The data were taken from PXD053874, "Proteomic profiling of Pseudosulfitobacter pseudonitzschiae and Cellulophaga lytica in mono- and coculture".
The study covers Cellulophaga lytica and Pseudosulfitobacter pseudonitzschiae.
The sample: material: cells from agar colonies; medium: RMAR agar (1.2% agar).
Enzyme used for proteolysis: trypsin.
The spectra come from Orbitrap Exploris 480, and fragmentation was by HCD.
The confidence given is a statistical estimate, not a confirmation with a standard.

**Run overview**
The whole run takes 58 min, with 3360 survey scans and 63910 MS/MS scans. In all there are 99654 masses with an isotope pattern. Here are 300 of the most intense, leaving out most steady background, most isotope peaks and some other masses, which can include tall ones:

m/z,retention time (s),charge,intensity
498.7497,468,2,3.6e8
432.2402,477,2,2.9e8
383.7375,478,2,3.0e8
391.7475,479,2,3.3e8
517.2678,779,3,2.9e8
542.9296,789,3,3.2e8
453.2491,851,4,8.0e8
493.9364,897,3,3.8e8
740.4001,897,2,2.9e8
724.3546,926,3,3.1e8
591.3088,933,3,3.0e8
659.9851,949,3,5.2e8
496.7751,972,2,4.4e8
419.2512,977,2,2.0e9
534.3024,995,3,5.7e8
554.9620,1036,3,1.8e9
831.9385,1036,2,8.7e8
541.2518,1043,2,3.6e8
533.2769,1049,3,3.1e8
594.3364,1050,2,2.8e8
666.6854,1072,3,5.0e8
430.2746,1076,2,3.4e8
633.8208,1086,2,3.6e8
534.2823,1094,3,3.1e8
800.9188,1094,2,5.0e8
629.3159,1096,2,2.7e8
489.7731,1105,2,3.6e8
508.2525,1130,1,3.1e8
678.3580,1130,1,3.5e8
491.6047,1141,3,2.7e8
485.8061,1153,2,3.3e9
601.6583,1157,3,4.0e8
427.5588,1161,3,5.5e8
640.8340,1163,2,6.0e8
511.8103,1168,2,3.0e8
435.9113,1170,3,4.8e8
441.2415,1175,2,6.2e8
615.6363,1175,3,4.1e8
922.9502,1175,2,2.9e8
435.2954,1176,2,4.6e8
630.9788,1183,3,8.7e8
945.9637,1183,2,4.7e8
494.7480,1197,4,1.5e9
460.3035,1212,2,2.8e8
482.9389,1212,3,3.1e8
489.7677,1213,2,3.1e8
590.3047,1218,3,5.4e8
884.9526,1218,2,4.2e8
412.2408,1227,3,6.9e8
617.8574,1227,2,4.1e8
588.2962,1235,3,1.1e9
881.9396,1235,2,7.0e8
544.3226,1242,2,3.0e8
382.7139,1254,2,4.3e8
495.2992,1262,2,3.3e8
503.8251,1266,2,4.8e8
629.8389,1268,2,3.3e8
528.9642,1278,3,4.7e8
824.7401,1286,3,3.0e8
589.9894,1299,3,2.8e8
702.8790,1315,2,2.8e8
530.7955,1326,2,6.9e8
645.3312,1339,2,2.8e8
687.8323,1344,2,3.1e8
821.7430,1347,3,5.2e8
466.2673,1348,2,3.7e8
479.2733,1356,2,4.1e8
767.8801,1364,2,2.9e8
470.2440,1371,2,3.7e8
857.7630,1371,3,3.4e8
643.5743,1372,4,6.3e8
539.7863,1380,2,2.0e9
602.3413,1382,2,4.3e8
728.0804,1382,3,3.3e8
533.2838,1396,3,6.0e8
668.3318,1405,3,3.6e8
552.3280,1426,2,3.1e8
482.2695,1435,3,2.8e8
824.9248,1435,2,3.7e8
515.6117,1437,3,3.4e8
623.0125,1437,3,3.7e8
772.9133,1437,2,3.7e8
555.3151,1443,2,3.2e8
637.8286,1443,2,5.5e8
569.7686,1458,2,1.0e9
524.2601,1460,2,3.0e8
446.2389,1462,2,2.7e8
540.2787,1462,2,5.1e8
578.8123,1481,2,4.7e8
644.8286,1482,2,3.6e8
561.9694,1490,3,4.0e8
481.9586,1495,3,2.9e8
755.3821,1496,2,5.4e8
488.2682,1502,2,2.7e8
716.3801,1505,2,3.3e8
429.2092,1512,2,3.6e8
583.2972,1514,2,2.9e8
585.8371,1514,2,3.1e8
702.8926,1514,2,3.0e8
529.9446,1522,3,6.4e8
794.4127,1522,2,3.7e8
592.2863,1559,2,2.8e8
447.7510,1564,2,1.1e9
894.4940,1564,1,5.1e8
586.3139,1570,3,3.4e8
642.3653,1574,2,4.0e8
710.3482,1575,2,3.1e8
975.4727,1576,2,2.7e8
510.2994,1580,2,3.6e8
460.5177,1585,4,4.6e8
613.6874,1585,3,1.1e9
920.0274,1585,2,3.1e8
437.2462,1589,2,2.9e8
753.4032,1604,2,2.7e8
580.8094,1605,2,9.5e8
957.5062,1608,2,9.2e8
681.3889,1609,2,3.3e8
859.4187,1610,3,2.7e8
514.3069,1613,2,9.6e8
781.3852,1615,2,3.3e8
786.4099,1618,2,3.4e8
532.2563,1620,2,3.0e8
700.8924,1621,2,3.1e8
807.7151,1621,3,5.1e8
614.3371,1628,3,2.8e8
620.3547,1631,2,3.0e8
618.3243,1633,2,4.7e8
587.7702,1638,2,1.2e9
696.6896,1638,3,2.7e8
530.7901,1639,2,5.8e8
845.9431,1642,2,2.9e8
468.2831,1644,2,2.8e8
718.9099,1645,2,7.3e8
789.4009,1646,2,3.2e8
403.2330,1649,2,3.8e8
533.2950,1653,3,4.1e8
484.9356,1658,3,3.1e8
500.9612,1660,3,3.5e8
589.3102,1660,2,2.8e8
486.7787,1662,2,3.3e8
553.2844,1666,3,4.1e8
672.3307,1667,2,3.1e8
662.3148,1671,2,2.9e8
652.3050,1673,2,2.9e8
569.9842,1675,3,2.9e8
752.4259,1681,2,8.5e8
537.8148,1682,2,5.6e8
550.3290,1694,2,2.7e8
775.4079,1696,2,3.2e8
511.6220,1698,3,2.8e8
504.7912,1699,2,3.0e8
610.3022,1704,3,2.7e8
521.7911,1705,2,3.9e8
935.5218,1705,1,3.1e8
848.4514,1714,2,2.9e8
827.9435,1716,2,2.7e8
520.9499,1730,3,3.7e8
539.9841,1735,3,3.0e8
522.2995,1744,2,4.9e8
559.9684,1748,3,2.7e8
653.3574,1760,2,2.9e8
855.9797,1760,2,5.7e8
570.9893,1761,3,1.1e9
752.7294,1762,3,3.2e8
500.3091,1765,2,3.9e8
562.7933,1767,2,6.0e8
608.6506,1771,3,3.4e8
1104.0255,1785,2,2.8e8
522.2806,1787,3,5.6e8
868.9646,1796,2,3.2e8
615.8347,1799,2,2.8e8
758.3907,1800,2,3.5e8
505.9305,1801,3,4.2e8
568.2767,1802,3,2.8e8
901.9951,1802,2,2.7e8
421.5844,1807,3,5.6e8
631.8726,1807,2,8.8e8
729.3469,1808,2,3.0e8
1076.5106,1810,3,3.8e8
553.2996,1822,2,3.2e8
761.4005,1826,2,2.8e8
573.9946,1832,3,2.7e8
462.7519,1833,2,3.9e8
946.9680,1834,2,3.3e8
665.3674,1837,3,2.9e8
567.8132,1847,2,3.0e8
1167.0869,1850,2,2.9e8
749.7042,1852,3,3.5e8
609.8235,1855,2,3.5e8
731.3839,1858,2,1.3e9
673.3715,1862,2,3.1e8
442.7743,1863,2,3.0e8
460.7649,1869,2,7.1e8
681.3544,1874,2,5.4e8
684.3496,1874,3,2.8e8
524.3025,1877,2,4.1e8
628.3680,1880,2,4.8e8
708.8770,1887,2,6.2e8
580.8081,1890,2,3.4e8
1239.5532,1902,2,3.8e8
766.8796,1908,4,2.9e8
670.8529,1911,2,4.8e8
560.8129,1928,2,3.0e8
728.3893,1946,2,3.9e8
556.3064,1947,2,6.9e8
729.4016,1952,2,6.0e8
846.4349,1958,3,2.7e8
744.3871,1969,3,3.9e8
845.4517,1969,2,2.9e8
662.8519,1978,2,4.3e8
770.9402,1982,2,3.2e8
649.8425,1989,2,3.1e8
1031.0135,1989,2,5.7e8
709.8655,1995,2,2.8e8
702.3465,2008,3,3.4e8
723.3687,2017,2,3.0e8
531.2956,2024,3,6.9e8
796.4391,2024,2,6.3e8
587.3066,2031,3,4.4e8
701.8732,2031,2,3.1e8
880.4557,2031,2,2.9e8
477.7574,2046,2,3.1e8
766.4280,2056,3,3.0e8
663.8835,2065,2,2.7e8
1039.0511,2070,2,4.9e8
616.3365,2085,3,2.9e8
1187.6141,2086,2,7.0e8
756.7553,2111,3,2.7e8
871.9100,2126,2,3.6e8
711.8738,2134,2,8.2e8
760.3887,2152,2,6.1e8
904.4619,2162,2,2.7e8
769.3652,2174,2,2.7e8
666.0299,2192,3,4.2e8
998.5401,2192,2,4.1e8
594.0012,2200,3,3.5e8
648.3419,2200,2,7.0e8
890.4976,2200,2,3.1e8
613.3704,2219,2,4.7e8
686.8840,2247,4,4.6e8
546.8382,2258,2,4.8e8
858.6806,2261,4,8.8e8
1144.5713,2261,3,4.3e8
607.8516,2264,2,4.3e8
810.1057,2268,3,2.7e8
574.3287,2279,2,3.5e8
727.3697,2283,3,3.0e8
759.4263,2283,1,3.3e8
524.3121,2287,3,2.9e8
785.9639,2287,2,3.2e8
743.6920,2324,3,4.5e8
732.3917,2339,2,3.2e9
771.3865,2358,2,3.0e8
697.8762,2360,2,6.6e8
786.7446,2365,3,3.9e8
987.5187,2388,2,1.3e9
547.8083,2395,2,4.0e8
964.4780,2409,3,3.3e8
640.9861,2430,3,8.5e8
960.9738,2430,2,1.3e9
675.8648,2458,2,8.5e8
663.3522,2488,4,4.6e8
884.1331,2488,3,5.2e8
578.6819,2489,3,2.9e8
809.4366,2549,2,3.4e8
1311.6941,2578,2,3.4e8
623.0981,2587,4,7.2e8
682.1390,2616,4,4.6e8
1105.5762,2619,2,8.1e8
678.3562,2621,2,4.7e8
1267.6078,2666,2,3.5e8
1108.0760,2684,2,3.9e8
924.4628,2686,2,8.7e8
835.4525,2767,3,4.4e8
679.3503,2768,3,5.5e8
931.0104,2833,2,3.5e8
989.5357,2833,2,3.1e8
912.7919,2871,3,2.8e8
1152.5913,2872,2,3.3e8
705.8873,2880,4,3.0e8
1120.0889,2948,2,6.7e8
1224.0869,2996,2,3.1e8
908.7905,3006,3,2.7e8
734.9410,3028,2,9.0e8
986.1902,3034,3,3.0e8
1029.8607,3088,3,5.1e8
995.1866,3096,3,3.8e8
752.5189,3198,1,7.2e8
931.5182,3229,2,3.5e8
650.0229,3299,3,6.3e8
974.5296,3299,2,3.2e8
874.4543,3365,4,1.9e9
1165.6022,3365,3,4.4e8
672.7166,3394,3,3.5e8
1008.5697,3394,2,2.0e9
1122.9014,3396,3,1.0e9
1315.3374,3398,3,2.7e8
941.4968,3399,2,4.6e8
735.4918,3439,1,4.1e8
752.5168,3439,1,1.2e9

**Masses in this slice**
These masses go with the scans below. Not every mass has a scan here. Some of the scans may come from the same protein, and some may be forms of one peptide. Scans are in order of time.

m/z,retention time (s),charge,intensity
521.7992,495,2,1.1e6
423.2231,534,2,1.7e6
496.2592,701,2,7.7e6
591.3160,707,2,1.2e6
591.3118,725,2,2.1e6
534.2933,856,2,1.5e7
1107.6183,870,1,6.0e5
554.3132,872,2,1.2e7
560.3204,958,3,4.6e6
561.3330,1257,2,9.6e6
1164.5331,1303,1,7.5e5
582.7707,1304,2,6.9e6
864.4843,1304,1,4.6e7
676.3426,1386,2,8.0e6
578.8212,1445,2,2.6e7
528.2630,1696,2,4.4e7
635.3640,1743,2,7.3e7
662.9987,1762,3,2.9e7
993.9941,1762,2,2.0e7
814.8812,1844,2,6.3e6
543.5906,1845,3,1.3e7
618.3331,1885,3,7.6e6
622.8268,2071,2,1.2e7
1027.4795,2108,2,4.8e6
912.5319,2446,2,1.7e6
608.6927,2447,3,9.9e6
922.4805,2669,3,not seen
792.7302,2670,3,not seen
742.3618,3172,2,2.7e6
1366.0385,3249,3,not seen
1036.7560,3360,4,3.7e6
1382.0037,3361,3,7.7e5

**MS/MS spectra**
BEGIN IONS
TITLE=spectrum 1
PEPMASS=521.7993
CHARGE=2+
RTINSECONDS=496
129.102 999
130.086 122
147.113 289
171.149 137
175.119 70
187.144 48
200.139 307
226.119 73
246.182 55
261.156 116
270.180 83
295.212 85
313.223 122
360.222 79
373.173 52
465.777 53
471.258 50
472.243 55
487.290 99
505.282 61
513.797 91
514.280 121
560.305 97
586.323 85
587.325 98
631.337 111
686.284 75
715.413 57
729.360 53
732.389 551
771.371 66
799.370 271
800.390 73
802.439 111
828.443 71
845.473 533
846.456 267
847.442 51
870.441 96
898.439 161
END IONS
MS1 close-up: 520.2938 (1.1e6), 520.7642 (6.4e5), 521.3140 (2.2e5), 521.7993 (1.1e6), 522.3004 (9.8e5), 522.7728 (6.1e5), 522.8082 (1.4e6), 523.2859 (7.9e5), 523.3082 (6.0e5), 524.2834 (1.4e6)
Identified fragments: {"y1-H2O": 129.102, "y1-NH3": 130.086, "y1": 147.113, "y4-H2O": 471.258, "y4-NH3": 472.243, "y5": 586.323, "y5 13C": 587.325}
Putative IDs:
* KEVVPNIDK at M+1 (confidence 0.50)
* NTIKPQVDK (confidence 0.20)

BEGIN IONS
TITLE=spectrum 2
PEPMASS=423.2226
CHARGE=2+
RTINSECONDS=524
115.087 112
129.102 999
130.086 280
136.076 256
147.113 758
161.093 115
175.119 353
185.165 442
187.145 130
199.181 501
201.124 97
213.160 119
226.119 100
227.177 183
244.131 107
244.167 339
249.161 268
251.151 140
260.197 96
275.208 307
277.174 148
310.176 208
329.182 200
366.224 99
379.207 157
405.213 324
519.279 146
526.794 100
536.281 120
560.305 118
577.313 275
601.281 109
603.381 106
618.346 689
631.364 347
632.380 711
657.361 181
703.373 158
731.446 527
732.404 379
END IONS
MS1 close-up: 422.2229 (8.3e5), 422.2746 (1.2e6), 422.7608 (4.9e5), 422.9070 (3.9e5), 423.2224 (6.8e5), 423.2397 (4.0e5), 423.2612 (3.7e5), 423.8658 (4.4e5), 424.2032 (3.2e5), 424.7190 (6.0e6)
Identified fragments: {"y1-H2O": 129.102, "y1-NH3": 130.086, "y1": 147.113, "a2": 161.093, "y2-NH3": 244.131, "y6++": 329.182, "y5": 560.305, "y6": 657.361}
Putative IDs:
* TSPELGNK (confidence 0.90)

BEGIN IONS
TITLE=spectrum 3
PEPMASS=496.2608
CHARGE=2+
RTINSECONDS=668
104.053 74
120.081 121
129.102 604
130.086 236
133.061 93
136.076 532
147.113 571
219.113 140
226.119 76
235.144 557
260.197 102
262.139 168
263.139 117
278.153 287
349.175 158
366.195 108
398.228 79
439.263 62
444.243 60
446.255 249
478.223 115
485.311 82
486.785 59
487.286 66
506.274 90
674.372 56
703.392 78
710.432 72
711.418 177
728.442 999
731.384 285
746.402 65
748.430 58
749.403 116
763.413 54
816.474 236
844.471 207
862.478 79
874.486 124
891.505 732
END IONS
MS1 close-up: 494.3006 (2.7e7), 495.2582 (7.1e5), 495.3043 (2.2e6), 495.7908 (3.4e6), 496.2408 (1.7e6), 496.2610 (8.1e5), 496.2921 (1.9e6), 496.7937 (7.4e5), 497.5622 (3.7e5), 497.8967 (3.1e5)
Identified fragments: nothing assigned
Putative IDs: no confident match

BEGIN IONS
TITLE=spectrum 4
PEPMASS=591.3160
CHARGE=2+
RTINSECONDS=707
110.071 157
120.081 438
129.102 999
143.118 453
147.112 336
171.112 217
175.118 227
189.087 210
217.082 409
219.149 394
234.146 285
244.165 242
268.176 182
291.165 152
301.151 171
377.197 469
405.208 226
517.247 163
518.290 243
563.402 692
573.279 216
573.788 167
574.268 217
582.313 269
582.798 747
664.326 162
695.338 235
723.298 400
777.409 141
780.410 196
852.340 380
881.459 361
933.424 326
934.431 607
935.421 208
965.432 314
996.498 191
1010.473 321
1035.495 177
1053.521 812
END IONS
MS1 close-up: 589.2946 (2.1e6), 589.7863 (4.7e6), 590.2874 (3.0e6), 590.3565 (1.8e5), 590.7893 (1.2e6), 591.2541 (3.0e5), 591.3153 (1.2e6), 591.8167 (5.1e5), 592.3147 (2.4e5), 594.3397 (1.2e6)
Identified fragments: {"y1-H2O": 129.102, "y1": 147.112, "y2": 234.146, "y3": 291.165, "b3": 301.151, "y4": 405.208, "y5": 518.290, "precursor-H2O++": 582.313, "precursor-NH3++": 582.798, "b6": 664.326, "b7": 777.409, "y7": 780.410, "y8": 881.459, "y9": 996.498, "b10": 1035.495, "y10": 1053.521}
Putative IDs:
* KGDTYVLNGSK (confidence 0.99)

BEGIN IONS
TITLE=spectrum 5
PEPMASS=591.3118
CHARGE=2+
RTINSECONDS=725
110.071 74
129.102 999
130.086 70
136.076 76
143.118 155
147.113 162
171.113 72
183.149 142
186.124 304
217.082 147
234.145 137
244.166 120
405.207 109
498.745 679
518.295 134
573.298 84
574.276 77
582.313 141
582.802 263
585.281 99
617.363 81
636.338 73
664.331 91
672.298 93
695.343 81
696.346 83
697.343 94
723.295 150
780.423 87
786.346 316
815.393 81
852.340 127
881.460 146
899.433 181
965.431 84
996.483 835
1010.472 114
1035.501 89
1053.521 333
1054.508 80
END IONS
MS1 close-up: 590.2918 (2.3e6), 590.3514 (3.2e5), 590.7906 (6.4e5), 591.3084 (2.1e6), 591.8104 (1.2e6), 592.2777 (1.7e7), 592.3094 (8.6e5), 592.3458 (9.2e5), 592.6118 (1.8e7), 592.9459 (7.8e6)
The same precursor as scan 4 and at about the same time. Shared peaks include that scan's y1, y2, y4, y5, y7, y8, y9 and y10.
Identified fragments: {"y1-H2O": 129.102, "y1-NH3": 130.086, "immonium Y": 136.076, "y1": 147.113, "b2": 186.124, "internal-DT": 217.082, "y2": 234.145, "y4": 405.207, "y9++": 498.745, "y5": 518.295, "precursor-H2O++": 582.313, "precursor-NH3++": 582.802, "y6": 617.363, "a6": 636.338, "b6": 664.331, "y7": 780.423, "y8": 881.460, "y9": 996.483, "b10": 1035.501, "y10": 1053.521}
Putative IDs:
* KGDTYVLNGSK (confidence 0.99)

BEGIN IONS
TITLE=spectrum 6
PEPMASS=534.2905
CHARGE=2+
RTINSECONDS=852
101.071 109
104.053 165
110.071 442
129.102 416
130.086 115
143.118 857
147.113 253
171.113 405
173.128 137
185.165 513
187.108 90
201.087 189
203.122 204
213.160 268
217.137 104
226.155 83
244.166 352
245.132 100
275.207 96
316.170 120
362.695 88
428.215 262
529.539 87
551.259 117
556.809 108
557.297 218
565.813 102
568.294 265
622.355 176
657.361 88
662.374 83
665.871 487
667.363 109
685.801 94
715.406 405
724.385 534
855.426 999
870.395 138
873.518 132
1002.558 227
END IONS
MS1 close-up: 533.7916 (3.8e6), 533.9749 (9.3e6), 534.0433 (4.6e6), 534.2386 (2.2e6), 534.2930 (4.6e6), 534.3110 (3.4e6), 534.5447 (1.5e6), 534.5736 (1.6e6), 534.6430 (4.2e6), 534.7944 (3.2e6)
Identified fragments: {"immonium M": 104.053, "immonium H": 110.071, "a2": 185.165, "b2": 213.160, "y7++": 362.695, "y8++": 428.215, "y5": 568.294, "y6": 667.363, "y7": 724.385, "y8": 855.426}
Putative IDs:
* LVMGVNAHAR (confidence 0.90)

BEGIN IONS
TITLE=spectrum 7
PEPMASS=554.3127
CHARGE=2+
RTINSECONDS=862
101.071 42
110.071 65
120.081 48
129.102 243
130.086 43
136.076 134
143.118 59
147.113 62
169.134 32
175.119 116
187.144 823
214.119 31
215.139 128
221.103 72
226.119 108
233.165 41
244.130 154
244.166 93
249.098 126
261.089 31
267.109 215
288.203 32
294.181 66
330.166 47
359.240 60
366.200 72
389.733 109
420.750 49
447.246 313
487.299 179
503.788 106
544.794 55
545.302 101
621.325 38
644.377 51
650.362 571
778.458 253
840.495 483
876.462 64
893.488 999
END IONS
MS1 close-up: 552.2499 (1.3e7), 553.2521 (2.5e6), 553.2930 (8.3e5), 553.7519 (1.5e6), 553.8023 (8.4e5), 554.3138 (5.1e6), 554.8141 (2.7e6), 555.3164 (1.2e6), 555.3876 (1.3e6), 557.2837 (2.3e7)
Identified fragments: {"immonium Q": 101.071, "immonium Y": 136.076, "y1": 175.119, "a2": 187.144, "b2": 215.139, "internal-DK": 244.130, "y2": 288.203, "b3": 330.166, "y3": 359.240, "y6++": 389.733, "y7++": 447.246, "y4": 487.299, "y8++": 503.788, "precursor-H2O++": 545.302, "b5": 621.325, "y5": 650.362, "y6": 778.458, "y7-NH3": 876.462, "y7": 893.488}
Putative IDs:
* TIDKYQALR (confidence 0.99)

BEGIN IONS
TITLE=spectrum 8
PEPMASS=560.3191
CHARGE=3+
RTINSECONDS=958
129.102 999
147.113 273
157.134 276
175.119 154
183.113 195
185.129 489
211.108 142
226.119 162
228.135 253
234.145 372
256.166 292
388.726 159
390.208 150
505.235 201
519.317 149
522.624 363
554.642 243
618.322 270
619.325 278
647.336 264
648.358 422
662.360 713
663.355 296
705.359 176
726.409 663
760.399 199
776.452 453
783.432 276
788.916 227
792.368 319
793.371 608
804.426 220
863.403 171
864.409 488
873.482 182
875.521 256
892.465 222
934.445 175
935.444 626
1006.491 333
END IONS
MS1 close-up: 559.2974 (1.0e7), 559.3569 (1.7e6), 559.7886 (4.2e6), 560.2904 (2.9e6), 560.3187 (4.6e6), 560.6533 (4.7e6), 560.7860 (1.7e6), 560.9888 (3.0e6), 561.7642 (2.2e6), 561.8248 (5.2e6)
Identified fragments: {"y1-H2O": 129.102, "y1": 147.113, "b2-NH3": 211.108, "b2": 228.135, "y2": 234.145, "y7++": 388.726, "y5": 519.317, "y14+++": 522.624, "precursor-NH3+++": 554.642, "y6": 648.358, "y12++": 662.360, "b6": 705.359, "y13++": 726.409, "y7": 776.452, "y14++": 783.432, "b7": 804.426, "y8": 875.521}
Putative IDs:
* LNKGEYVVKEATISK (confidence 0.99)

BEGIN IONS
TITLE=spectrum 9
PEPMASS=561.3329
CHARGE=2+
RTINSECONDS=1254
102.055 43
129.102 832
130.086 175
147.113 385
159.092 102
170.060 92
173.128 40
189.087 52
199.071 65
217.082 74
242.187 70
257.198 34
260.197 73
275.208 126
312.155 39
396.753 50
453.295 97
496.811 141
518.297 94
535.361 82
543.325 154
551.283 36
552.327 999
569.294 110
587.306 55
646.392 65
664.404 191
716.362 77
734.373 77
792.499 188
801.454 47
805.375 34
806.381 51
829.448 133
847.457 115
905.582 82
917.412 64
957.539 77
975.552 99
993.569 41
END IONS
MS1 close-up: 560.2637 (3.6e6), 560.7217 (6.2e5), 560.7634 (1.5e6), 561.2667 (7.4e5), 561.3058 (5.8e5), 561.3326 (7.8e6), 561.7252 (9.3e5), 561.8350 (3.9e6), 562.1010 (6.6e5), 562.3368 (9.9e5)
Identified fragments: {"a1": 102.055, "y1-H2O": 129.102, "y1-NH3": 130.086, "y1": 147.113, "a2": 189.087, "b2-H2O": 199.071, "b2": 217.082, "internal-LK": 242.187, "y2-H2O": 257.198, "y2": 275.208, "b3-H2O": 312.155, "y6++": 396.753, "y7++": 453.295, "y8++": 496.811, "internal-LKEF": 518.297, "y4": 535.361, "precursor-H2O++": 552.327, "b5-H2O": 569.294, "b5": 587.306, "y5-H2O": 646.392, "y5": 664.404, "b6-H2O": 716.362, "b6": 734.373, "y6": 792.499, "b7-H2O": 829.448, "b7": 847.457, "y7": 905.582, "b8-H2O": 957.539, "b8": 975.552}
Putative IDs:
* ESLKEFLKK (confidence 0.99)

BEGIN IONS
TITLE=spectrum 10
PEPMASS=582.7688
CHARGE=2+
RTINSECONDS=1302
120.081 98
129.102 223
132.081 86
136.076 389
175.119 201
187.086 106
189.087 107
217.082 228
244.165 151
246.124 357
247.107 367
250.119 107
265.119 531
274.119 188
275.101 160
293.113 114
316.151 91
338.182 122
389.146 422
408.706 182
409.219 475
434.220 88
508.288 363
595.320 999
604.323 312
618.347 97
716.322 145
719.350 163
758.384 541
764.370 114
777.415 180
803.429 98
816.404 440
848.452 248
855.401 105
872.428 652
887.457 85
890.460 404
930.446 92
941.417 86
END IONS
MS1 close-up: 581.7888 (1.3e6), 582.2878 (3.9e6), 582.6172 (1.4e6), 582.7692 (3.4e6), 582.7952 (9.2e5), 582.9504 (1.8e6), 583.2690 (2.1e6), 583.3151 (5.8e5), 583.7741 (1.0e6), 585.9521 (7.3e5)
Identified fragments: {"immonium Y": 136.076, "y1": 175.119, "a2": 265.119, "b2-H2O": 275.101, "b2": 293.113, "y2": 338.182, "b3-H2O": 389.146, "y3": 409.219, "y4": 508.288, "y5": 595.320, "y6": 758.384, "y7-NH3": 855.401, "y7": 872.428}
Putative IDs:
* EYNYSVAYR (confidence 0.99)
Likely also present: DNKGTEAVNPDGLMQR (3+, m/z 582.28): y3 434.220, y5 604.323, b7 716.322, y6 719.350, y7 816.404, y8 930.446

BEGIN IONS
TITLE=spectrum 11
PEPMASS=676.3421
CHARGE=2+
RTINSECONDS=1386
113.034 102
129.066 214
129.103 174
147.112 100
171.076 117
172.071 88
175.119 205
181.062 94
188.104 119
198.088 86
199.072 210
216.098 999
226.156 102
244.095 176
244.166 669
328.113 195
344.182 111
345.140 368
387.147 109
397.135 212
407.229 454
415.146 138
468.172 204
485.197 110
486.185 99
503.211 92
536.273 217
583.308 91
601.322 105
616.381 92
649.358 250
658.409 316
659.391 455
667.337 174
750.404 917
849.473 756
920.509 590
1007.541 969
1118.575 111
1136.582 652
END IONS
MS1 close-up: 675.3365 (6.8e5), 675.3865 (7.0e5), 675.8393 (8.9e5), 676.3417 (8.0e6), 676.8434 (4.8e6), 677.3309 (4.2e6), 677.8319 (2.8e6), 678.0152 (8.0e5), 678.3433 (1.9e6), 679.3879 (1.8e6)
Identified fragments: {"y1-H2O": 129.103, "y1": 147.112, "a2": 188.104, "b2-H2O": 198.088, "b2-NH3": 199.072, "b2": 216.098, "y2-H2O": 226.156, "internal-NE": 244.095, "y2": 244.166, "b3-NH3": 328.113, "internal-TIE": 344.182, "b3": 345.140, "y3": 407.229, "b4-NH3": 415.146, "b5-H2O": 485.197, "b5-NH3": 486.185, "b5": 503.211, "y4": 536.273, "y5": 649.358, "precursor-H2O++": 667.337, "y6": 750.404, "y7": 849.473, "y8": 920.509, "y9": 1007.541, "y10-H2O": 1118.575, "y10": 1136.582}
Putative IDs:
* TNESAVTIEYPK (confidence 0.99)

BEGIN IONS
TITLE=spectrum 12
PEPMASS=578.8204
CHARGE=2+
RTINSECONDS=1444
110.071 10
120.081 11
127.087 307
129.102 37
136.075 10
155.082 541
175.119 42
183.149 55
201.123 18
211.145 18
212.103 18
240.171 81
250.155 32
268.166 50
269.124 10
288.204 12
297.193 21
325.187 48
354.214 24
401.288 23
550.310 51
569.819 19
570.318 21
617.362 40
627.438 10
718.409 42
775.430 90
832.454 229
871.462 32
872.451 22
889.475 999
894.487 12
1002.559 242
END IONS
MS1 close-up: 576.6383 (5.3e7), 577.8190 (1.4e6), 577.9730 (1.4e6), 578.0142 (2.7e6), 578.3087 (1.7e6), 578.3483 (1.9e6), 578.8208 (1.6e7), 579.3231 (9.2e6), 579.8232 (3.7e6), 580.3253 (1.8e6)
Identified fragments: {"a2": 127.087, "b2": 155.082, "y1": 175.119, "internal-PI-CO": 183.149, "internal-PI": 211.145, "a3": 240.171, "b3-H2O": 250.155, "b3": 268.166, "y2": 288.204, "a4": 297.193, "b4": 325.187, "y3": 401.288, "y11++": 550.310, "precursor-H2O++": 569.819, "precursor-H2O++ 13C": 570.318, "y5": 617.362, "y6": 718.409, "y7": 775.430, "y8": 832.454, "y9-H2O": 871.462, "y9-NH3": 872.451, "y9": 889.475, "y10": 1002.559}
Putative IDs:
* GPIGGGTSEILR (confidence 0.99)

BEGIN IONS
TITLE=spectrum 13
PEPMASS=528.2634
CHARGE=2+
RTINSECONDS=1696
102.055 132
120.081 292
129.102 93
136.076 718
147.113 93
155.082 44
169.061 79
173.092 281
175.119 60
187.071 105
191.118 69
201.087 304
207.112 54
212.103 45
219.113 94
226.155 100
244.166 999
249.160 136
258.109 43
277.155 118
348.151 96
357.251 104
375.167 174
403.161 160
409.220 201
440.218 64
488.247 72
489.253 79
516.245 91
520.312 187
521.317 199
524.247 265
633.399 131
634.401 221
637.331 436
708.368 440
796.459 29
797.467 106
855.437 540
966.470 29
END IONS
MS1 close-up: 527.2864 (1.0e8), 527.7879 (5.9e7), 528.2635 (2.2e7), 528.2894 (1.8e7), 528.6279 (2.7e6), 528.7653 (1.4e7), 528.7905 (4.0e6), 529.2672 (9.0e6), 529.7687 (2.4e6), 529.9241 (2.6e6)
Identified fragments: {"immonium E": 102.055, "immonium F": 120.081, "immonium Y": 136.076, "a2": 173.092, "y1": 175.119, "internal-FA-CO": 191.118, "b2": 201.087, "internal-FA": 219.113, "b3": 348.151, "y3": 409.220, "y4": 524.247, "y5": 637.331, "y6": 708.368, "y7": 855.437, "y8-H2O": 966.470}
Putative IDs:
* AEFALDYAR (confidence 0.99)
Likely also present: EGAYIYIPK (2+, m/z 527.29): y1 147.113, b2 187.071, y2 244.166, b3 258.109, y3 357.251, y4 520.312, y5 633.399, y6 796.459

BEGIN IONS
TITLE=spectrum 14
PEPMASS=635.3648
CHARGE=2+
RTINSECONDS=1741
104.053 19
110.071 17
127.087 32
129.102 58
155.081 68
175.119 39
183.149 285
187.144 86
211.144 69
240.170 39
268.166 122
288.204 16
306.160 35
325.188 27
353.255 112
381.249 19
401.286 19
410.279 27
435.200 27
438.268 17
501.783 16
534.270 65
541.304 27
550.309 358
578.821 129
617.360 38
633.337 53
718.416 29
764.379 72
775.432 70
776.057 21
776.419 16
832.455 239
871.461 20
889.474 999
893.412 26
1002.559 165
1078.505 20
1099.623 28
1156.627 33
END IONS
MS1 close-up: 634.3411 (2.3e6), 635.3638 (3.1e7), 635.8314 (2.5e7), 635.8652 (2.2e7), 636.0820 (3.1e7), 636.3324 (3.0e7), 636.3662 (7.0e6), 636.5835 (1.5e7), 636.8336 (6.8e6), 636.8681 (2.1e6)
Relative to scan 12, this peptide measures about 113.09 Da heavier. Recurring here: that scan's y3, y5, y6, y7, y8, y9, y10 and y11++. Shifted by that mass: that scan's b2 to 268.166 (b3 here), b3 to 381.249 (b4 here), b4 to 438.268 (b5 here).
Identified fragments: {"internal-GP-CO": 127.087, "internal-GP": 155.081, "y1": 175.119, "internal-PI-CO": 183.149, "internal-PI": 211.144, "a3": 240.170, "b3": 268.166, "y2": 288.204, "internal-GPIG": 325.188, "a4": 353.255, "b4": 381.249, "y3": 401.286, "a5": 410.279, "b5": 438.268, "y10++": 501.783, "y11-H2O++": 541.304, "y11++": 550.309, "y12++": 578.821, "y5": 617.360, "y6": 718.416, "y7": 775.432, "y8": 832.455, "y9-H2O": 871.461, "y9": 889.474, "y10": 1002.559, "y11": 1099.623, "y12": 1156.627}
Putative IDs:
* LGPIGGGTSEILR (confidence 0.99)
Likely also present: TIKQELHNLQKENAEMVVEMR (4+, m/z 635.83): y2 306.160, y3 435.200, y4 534.270, y5 633.337, y6 764.379, y9 1078.505

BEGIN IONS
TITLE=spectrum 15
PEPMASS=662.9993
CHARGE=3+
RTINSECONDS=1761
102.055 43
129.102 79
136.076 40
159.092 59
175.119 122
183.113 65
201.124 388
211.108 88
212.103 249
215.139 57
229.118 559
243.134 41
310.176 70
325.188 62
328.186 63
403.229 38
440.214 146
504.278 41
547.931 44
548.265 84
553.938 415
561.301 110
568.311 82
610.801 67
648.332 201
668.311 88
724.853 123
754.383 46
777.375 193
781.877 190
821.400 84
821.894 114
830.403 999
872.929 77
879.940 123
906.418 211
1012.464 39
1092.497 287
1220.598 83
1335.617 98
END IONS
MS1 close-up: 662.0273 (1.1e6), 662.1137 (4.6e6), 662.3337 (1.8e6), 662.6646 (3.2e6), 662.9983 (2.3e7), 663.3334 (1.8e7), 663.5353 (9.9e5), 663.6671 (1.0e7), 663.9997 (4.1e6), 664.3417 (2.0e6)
Identified fragments: {"a1": 102.055, "immonium W": 159.092, "y1": 175.119, "a2": 201.124, "b2-H2O": 211.108, "internal-PN": 212.103, "internal-TI": 215.139, "b2": 229.118, "b3-H2O": 310.176, "internal-PNI": 325.188, "b3": 328.186, "y3": 403.229, "internal-PNID": 440.214, "y4": 504.278, "y14+++": 553.938, "y5": 561.301, "internal-PNIDK": 568.311, "y10++": 610.801, "y6": 648.332, "y11++": 668.311, "y12++": 724.853, "y7": 777.375, "y13++": 781.877, "y14-H2O++": 821.400, "y14-NH3++": 821.894, "y14++": 830.403, "y15++": 879.940, "y8": 906.418, "y9": 1092.497, "y10": 1220.598, "y11": 1335.617}
Putative IDs:
* EVVPNIDKWEESGTIDR (confidence 0.99)

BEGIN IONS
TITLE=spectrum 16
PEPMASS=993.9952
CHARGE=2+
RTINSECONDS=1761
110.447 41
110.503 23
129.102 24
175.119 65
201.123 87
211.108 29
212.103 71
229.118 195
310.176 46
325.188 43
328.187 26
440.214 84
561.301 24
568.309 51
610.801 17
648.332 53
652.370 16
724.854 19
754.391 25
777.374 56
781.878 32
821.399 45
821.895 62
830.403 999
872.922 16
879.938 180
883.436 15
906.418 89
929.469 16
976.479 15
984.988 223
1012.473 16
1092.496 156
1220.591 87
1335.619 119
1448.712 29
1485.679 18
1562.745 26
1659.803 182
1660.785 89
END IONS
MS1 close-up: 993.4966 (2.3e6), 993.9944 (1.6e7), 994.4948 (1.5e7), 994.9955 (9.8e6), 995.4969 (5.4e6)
The same neutral mass as scan 15, in a different charge state and at about the same time. Recurring here: scan 15's y9, y10, y10++, y11, y12++, y13++, y14++ and y15++.
Identified fragments: {"y1": 175.119, "a2": 201.123, "b2-H2O": 211.108, "internal-PN": 212.103, "b2": 229.118, "b3-H2O": 310.176, "internal-PNI": 325.188, "b3": 328.187, "internal-PNID": 440.214, "y5": 561.301, "internal-PNIDK": 568.309, "y10++": 610.801, "y6": 648.332, "b6": 652.370, "y12++": 724.854, "internal-PNIDKW": 754.391, "y7": 777.374, "y13++": 781.878, "y14-H2O++": 821.399, "y14-NH3++": 821.895, "y14++": 830.403, "y15++": 879.938, "y8": 906.418, "y16++": 929.469, "precursor-H2O++": 984.988, "y9": 1092.496, "y10": 1220.591, "y11": 1335.619, "y12": 1448.712, "y13": 1562.745, "y14": 1659.803}
Putative IDs:
* EVVPNIDKWEESGTIDR (confidence 0.99)

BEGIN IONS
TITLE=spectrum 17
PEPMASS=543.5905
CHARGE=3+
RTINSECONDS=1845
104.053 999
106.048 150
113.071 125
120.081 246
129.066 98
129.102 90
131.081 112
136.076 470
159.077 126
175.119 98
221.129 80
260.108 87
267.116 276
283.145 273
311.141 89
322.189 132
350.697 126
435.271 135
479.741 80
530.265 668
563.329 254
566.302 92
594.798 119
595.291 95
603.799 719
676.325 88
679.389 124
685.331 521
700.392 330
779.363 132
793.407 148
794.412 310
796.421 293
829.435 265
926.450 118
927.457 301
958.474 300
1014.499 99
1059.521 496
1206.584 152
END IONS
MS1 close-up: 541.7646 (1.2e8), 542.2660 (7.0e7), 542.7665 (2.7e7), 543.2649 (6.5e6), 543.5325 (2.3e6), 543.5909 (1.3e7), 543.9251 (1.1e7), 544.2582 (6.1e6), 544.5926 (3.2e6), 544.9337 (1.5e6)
Identified fragments: {"immonium M": 104.053, "immonium F": 120.081, "b2": 129.066, "immonium Y": 136.076, "y1": 175.119, "b3": 260.108, "internal-YF-CO": 283.145, "internal-YF": 311.141, "y2": 322.189, "y5++": 350.697, "y3": 435.271, "y7++": 479.741, "y8++": 530.265, "y4": 563.329, "y9-H2O++": 594.798, "y9-NH3++": 595.291, "y9++": 603.799, "y10-H2O++": 676.325, "y10++": 685.331, "y5": 700.392, "y12++": 779.363, "y6": 829.435, "y7": 958.474, "y8": 1059.521, "y9": 1206.584}
Putative IDs:
* AGMYFTEEHQLFR (confidence 0.99)

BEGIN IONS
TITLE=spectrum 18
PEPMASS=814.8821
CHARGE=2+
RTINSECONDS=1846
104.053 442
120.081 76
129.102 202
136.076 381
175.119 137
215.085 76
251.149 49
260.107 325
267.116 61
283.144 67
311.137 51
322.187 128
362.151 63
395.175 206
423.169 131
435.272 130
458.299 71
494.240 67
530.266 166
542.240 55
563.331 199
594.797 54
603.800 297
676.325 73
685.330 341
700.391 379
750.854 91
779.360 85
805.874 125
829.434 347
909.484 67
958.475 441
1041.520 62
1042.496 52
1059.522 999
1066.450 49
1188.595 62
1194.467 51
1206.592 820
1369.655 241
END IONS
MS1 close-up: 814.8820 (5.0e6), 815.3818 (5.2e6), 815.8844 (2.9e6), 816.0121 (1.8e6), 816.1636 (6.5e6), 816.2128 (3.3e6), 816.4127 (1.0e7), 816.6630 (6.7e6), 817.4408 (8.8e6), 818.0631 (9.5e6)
The same neutral mass as scan 17, in a different charge state and at about the same time. The peaks in common include that scan's y6, y7, y8, y8++, y9, y9++, y10++ and y12++.
Identified fragments: {"immonium M": 104.053, "immonium F": 120.081, "immonium Y": 136.076, "y1": 175.119, "b3": 260.107, "internal-YF-CO": 283.144, "internal-YF": 311.137, "y2": 322.187, "a4": 395.175, "b4": 423.169, "y3": 435.272, "y8++": 530.266, "y4": 563.331, "y9-H2O++": 594.797, "y9++": 603.800, "y10-H2O++": 676.325, "y10++": 685.330, "y5": 700.391, "y11++": 750.854, "y12++": 779.360, "precursor-H2O++": 805.874, "y6": 829.434, "y7": 958.475, "y8-H2O": 1041.520, "y8-NH3": 1042.496, "y8": 1059.522, "y9": 1206.592, "y10": 1369.655}
Putative IDs:
* AGMYFTEEHQLFR (confidence 0.99)

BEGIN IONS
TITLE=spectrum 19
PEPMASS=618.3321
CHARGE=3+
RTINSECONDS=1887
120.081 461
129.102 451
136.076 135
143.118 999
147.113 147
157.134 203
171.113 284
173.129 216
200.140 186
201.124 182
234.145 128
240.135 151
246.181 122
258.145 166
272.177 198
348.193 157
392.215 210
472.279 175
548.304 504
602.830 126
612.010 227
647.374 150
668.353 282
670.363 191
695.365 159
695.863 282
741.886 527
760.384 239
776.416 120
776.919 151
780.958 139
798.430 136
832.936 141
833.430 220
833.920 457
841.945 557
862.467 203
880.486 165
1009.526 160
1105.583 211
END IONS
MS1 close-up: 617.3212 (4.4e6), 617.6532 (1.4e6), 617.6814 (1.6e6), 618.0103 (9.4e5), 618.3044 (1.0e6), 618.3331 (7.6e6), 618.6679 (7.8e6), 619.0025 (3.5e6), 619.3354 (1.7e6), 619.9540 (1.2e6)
Identified fragments: {"immonium F": 120.081, "y1-H2O": 129.102, "a2": 143.118, "y1": 147.113, "b2": 171.113, "internal-IS-CO": 173.129, "internal-IS": 201.124, "y2": 234.145, "b3-H2O": 240.135, "b3": 258.145, "internal-SIF": 348.193, "y4": 392.215, "y6": 548.304, "y12++": 602.830, "y7": 647.374, "y13++": 668.353, "y14++": 741.886, "y15++": 798.430, "y16-H2O++": 832.936, "y16-NH3++": 833.430, "y16++": 841.945, "y9": 862.467, "b10": 1105.583}
Putative IDs:
* GISIFMVDKNTVGVSASK (confidence 0.99)

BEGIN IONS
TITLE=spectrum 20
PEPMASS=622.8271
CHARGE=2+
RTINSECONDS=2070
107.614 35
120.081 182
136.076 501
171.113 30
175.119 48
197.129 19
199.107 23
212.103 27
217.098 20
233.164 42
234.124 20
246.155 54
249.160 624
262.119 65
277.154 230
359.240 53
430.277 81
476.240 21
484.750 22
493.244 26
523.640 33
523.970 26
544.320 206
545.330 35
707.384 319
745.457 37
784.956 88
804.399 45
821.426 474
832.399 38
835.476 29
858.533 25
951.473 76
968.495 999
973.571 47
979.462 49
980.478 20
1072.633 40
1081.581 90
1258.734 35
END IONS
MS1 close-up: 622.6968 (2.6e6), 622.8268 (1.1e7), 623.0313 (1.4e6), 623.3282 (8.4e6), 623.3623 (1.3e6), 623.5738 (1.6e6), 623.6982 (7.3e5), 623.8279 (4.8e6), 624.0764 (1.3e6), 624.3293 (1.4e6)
Identified fragments: {"immonium F": 120.081, "immonium Y": 136.076, "y1": 175.119, "internal-FN-CO": 234.124, "y2": 246.155, "a2": 249.160, "internal-FN": 262.119, "b2": 277.154, "y3": 359.240, "y4": 430.277, "y8-NH3++": 476.240, "y8++": 484.750, "y5": 544.320, "y6": 707.384, "y7-NH3": 804.399, "y7": 821.426, "y8-NH3": 951.473, "y8": 968.495, "y9": 1081.581}
Putative IDs:
* YLFNYNALAR (confidence 0.99)

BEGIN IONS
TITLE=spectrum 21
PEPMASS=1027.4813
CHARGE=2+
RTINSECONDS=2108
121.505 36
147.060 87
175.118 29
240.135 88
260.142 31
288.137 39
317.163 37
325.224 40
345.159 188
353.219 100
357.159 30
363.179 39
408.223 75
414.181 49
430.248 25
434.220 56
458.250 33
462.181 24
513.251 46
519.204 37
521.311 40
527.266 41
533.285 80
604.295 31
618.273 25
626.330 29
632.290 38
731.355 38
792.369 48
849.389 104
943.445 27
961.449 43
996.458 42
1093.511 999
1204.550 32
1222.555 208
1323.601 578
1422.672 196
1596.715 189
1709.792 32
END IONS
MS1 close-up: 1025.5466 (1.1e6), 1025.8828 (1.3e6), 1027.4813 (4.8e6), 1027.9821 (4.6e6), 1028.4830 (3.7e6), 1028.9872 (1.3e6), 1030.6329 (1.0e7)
Identified fragments: {"y1": 175.118, "internal-C[+71.0371]L-CO": 260.142, "internal-C[+71.0371]L": 288.137, "a3": 317.163, "b3": 345.159, "y3": 363.179, "y4": 434.220, "internal-C[+71.0371]LC[+71.0371]": 462.181, "internal-GC[+71.0371]LC[+71.0371]": 519.204, "y5": 533.285, "a5": 604.295, "b5": 632.290, "b6": 731.355, "y8": 792.369, "y9": 849.389, "b8-H2O": 943.445, "b8": 961.449, "y10": 996.458, "y11": 1093.511, "y12-H2O": 1204.550, "y12": 1222.555, "y13": 1323.601, "y14": 1422.672, "y15": 1596.715, "y16": 1709.792}
Putative IDs:
* IGC[+71.0371]LC[+71.0371]VTEPFGGSDVAGMR (confidence 0.90)

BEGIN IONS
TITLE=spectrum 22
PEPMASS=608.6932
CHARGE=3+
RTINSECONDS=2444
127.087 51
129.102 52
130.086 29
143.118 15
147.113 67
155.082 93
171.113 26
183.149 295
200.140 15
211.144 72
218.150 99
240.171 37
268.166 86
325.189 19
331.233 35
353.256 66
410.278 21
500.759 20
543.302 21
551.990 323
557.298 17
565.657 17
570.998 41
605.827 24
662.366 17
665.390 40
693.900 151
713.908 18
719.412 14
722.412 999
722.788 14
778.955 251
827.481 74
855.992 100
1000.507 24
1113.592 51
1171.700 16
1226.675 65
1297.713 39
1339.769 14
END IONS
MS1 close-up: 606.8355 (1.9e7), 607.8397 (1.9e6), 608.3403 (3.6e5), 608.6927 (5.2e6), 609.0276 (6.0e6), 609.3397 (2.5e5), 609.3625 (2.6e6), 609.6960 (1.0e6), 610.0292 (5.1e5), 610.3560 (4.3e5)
Against scan 14, the neutral mass is about 554.34 Da heavier. The peaks in common include scan 14's b3. Moved by the same mass, divided by the ion's charge: scan 14's y5 to 1171.700 (y10 here), y10++ to 778.955 (y15++ here), y11++ to 827.481 (y16++ here), y12++ to 855.992 (y17++ here).
Identified fragments: {"internal-GP-CO": 127.087, "y1-H2O": 129.102, "y1-NH3": 130.086, "a2": 143.118, "y1": 147.113, "internal-GP": 155.082, "b2": 171.113, "internal-PI-CO": 183.149, "y2-H2O": 200.140, "internal-PI": 211.144, "y2": 218.150, "a3": 240.171, "b3": 268.166, "internal-GPIG": 325.189, "y3": 331.233, "y16+++": 551.990, "y17+++": 570.998, "y12++": 665.390, "y13++": 693.900, "y14++": 722.412, "y15++": 778.955, "y16++": 827.481, "y17++": 855.992, "y10": 1171.700}
Putative IDs:
* LGPIGGGTSEILREIIAK (confidence 0.99)

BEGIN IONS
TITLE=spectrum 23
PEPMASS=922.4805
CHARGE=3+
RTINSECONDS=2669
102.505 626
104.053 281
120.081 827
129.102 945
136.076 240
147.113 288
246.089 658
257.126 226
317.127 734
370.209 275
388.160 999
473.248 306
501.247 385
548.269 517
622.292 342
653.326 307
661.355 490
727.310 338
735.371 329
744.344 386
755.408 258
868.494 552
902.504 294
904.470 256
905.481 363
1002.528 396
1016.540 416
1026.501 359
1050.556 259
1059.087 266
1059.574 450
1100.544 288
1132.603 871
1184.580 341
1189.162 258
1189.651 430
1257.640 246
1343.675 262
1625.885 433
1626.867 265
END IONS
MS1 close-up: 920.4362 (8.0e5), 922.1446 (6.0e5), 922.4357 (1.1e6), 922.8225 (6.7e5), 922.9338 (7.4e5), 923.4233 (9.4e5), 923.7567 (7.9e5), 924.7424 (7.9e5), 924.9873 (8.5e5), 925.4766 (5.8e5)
Identified fragments: {"immonium M": 104.053, "immonium F": 120.081, "y1-H2O": 129.102, "immonium Y": 136.076, "y1": 147.113, "b2": 246.089, "internal-NAA": 257.126, "b3": 317.127, "internal-NAAI": 370.209, "b4": 388.160, "b5": 501.247, "y5": 548.269, "y6": 661.355, "y8": 902.504, "y18++": 1002.528, "y9": 1016.540, "y19-NH3++": 1050.556, "y20++": 1132.603, "y21++": 1189.162}
Putative IDs:
* MNAAIFLSYKPVEGNLNQLLSDAQK at M+1 (confidence 0.75)
* MNAAIFLSYKPVEGN(deam)LNQLLSDAQK (confidence 0.05)

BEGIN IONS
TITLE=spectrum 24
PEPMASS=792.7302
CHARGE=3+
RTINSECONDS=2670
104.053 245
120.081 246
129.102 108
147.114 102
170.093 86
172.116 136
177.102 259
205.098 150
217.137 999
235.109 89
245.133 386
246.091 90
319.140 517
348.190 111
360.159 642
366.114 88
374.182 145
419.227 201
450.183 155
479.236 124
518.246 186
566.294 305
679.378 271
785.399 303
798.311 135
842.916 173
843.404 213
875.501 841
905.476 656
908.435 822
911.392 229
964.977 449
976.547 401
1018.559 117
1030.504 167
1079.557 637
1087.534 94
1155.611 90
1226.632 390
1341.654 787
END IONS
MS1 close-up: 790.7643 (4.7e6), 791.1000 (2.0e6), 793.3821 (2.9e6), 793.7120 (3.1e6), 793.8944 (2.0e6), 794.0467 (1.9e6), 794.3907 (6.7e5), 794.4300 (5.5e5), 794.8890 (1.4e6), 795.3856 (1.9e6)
Identified fragments: nothing assigned
Putative IDs: no reliable match
Seems to contain ions of: GFNMIMDGELDHLPESAFNLK (3+, m/z 793.38): y1 147.114, b2 205.098, b3 319.140, b4 450.183, y6 679.378, y8 905.476, y9 1018.559, y10 1155.611

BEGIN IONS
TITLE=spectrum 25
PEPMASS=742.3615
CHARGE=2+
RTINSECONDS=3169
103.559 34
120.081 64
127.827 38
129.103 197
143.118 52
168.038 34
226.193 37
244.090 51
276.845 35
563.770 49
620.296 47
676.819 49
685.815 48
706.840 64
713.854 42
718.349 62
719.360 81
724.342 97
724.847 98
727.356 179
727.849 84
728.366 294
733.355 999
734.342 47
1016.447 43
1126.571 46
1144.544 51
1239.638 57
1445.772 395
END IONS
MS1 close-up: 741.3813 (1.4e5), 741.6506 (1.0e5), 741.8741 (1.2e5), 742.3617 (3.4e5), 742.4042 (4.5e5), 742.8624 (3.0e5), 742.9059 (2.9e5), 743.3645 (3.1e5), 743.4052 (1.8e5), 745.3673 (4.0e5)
Identified fragments: nothing assigned
Putative IDs: unassigned

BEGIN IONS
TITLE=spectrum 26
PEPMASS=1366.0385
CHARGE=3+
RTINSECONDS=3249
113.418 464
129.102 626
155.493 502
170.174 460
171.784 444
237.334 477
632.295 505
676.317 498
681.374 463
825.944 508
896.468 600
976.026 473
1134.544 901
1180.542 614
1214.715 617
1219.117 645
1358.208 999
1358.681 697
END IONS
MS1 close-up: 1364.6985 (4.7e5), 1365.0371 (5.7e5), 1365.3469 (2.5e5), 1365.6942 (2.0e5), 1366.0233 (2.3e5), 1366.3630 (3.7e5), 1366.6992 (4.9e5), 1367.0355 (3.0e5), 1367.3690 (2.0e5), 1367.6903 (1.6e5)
Identified fragments: nothing assigned
Putative IDs: no confident match

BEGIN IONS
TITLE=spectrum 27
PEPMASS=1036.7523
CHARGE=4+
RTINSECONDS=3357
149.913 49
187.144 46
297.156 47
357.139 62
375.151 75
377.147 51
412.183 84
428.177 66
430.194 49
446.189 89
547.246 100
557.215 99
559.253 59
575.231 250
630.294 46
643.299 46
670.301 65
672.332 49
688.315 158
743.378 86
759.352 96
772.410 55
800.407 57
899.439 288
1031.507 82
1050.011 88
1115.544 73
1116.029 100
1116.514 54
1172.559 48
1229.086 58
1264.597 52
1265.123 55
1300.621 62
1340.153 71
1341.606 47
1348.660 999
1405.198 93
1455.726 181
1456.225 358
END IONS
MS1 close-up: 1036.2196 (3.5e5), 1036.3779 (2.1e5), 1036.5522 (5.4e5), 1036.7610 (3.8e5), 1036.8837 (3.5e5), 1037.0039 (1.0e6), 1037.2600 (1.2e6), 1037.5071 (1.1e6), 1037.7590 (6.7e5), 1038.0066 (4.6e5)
Identified fragments: {"b4-H2O": 357.139, "b4": 375.151, "internal-FDN": 377.147, "b5-H2O": 428.177, "internal-DNVT": 430.194, "b5": 446.189, "b6-H2O": 557.215, "b6": 575.231, "b7-H2O": 670.301, "b7": 688.315, "b8": 759.352, "y6": 772.410, "y24+++": 899.439, "y8": 1031.507, "y18++": 1050.011, "y21++": 1229.086, "y22++": 1264.597, "y24-NH3++": 1340.153, "y24++": 1348.660, "y25++": 1405.198, "y26++": 1455.726, "y26++ 13C": 1456.225}
Putative IDs:
* ASDTAEIAFDNVTIPAANLMGEEGKGFSYIMQHFALER (confidence 0.90)

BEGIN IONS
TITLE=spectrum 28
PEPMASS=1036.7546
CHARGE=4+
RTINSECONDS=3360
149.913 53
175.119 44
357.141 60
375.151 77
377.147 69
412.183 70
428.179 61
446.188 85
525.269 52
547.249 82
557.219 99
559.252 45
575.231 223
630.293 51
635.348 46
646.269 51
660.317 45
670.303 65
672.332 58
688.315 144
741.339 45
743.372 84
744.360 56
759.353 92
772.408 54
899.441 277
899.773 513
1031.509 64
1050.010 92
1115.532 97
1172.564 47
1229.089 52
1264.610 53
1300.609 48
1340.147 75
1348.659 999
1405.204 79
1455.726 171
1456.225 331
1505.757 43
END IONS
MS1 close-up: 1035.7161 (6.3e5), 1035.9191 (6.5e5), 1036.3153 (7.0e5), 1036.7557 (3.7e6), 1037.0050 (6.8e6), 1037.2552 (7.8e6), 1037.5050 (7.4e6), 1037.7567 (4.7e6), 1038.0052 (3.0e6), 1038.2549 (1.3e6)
The same precursor as scan 27 and at about the same time. Recurring here: scan 27's y8, y18++, y21++, y22++, y24++, y24+++, y25++ and y26++.
Identified fragments: {"y1": 175.119, "b4-H2O": 357.141, "b4": 375.151, "internal-FDN": 377.147, "b5-H2O": 428.179, "b5": 446.188, "b6-H2O": 557.219, "b6": 575.231, "y5": 635.348, "a7": 660.317, "b7-H2O": 670.303, "b7": 688.315, "b8-H2O": 741.339, "b8": 759.353, "y6": 772.408, "y24+++": 899.441, "y24+++ 13C": 899.773, "y8": 1031.509, "y18++": 1050.010, "y19++": 1115.532, "y21++": 1229.089, "y22++": 1264.610, "y24-NH3++": 1340.147, "y24++": 1348.659, "y25++": 1405.204, "y26++": 1455.726, "y26++ 13C": 1456.225}
Putative IDs:
* ASDTAEIAFDNVTIPAANLMGEEGKGFSYIMQHFALER (confidence 0.90)

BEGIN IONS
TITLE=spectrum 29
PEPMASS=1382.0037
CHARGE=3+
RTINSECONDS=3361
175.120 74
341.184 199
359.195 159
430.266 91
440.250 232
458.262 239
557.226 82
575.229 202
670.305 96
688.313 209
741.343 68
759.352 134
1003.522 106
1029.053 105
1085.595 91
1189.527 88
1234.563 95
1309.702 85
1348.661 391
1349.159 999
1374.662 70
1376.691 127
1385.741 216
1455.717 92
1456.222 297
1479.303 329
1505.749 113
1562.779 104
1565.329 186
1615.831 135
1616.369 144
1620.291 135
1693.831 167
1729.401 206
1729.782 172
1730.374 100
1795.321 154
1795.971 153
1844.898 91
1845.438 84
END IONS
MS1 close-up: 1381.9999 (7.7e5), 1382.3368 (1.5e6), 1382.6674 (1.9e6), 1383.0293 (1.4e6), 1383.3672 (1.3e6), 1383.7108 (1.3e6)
Same neutral mass as scan 28, in a different charge state and at about the same time. Shared peaks include that scan's b6, b7, b8, y1, y24++ and y26++.
Identified fragments: {"y1": 175.120, "b6-H2O": 557.226, "b6": 575.229, "b7-H2O": 670.305, "b7": 688.313, "b8-H2O": 741.343, "b8": 759.352, "b12": 1234.563, "y24++": 1348.661, "y24++ 13C": 1349.159, "y11-H2O": 1376.691, "y26++": 1455.717, "y26++ 13C": 1456.222}
Putative IDs:
* ASDTAEIAFDNVTIPAANLMGEEGKGFSYIMQHFALER (confidence 0.60)
Likely also present: VTGTVVDDETGDPLEYATLILESVKDPSVVTGGITNQQGK (3+, m/z 1382.71): b4 359.195, b5 458.262, y10 1003.522, b12 1189.527, y14 1385.741

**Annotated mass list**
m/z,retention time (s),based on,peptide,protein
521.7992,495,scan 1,KEVVPNIDK at M+1 (only a guess),"Isovaleryl-CoA dehydrogenase (F0RA41), if the peptide is right"
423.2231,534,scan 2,TSPELGNK,Isovaleryl-CoA dehydrogenase (F0RA41)
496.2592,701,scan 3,unlabelled,-
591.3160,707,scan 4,KGDTYVLNGSK,Isovaleryl-CoA dehydrogenase (F0RA41)
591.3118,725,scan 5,KGDTYVLNGSK,Isovaleryl-CoA dehydrogenase (F0RA41)
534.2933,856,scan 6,LVMGVNAHAR,Isovaleryl-CoA dehydrogenase (F0RA41)
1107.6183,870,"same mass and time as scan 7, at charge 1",TIDKYQALR,Isovaleryl-CoA dehydrogenase (F0RA41)
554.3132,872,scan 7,TIDKYQALR,Isovaleryl-CoA dehydrogenase (F0RA41)
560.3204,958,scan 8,LNKGEYVVKEATISK,Isovaleryl-CoA dehydrogenase (F0RA41)
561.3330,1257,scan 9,ESLKEFLKK,Isovaleryl-CoA dehydrogenase (F0RA41)
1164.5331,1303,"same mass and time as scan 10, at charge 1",EYNYSVAYR,Isovaleryl-CoA dehydrogenase (F0RA41)
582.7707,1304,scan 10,EYNYSVAYR,Isovaleryl-CoA dehydrogenase (F0RA41)
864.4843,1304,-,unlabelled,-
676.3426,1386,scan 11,TNESAVTIEYPK,Gliding motility-associated lipoprotein GldD (F0RE91)
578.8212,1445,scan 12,GPIGGGTSEILR,Isovaleryl-CoA dehydrogenase (F0RA41)
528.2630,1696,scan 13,AEFALDYAR,Isovaleryl-CoA dehydrogenase (F0RA41)
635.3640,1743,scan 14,LGPIGGGTSEILR,Isovaleryl-CoA dehydrogenase (F0RA41)
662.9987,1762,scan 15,EVVPNIDKWEESGTIDR,Isovaleryl-CoA dehydrogenase (F0RA41)
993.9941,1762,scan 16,EVVPNIDKWEESGTIDR,Isovaleryl-CoA dehydrogenase (F0RA41)
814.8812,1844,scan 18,AGMYFTEEHQLFR,Isovaleryl-CoA dehydrogenase (F0RA41)
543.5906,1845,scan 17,AGMYFTEEHQLFR,Isovaleryl-CoA dehydrogenase (F0RA41)
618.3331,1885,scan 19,GISIFMVDKNTVGVSASK,Isovaleryl-CoA dehydrogenase (F0RA41)
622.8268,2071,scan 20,YLFNYNALAR,Gliding motility-associated lipoprotein GldD (F0RE91)
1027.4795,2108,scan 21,IGC[+71.0371]LC[+71.0371]VTEPFGGSDVAGMR,Isovaleryl-CoA dehydrogenase (F0RA41)
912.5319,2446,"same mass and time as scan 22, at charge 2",LGPIGGGTSEILREIIAK,Isovaleryl-CoA dehydrogenase (F0RA41)
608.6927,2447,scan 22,LGPIGGGTSEILREIIAK,Isovaleryl-CoA dehydrogenase (F0RA41)
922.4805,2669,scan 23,MNAAIFLSYKPVEGNLNQLLSDAQK at M+1 (uncertain),"Gliding motility-associated lipoprotein GldD (F0RE91), if the peptide is right"
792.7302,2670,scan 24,unlabelled,-
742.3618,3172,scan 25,unlabelled,-
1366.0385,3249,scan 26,unlabelled,-
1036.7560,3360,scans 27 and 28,ASDTAEIAFDNVTIPAANLMGEEGKGFSYIMQHFALER,Isovaleryl-CoA dehydrogenase (F0RA41)
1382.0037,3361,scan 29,ASDTAEIAFDNVTIPAANLMGEEGKGFSYIMQHFALER (uncertain),"Isovaleryl-CoA dehydrogenase (F0RA41), if the peptide is right"

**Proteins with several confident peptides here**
- Scans 2, 4, 5, 6, 7, 8, 9, 10, 12, 13, 14, 15, 16, 17, 18, 19, 21, 22, 27 and 28: 16 peptides of Isovaleryl-CoA dehydrogenase (Celly_0535, F0RA41). These scans cover residues 2-40, 122-140, 146-156, 174-199, 207-263, 275-283, 298-321 and 359-376 of its 389 residues. Scans 1 and 29 may belong here too.
- Scans 11 and 20: 2 peptides of Gliding motility-associated lipoprotein GldD (Celly_1024, F0RE91). These scans cover residues 48-57 and 61-72 of its 185 residues. Scan 23 may belong here too.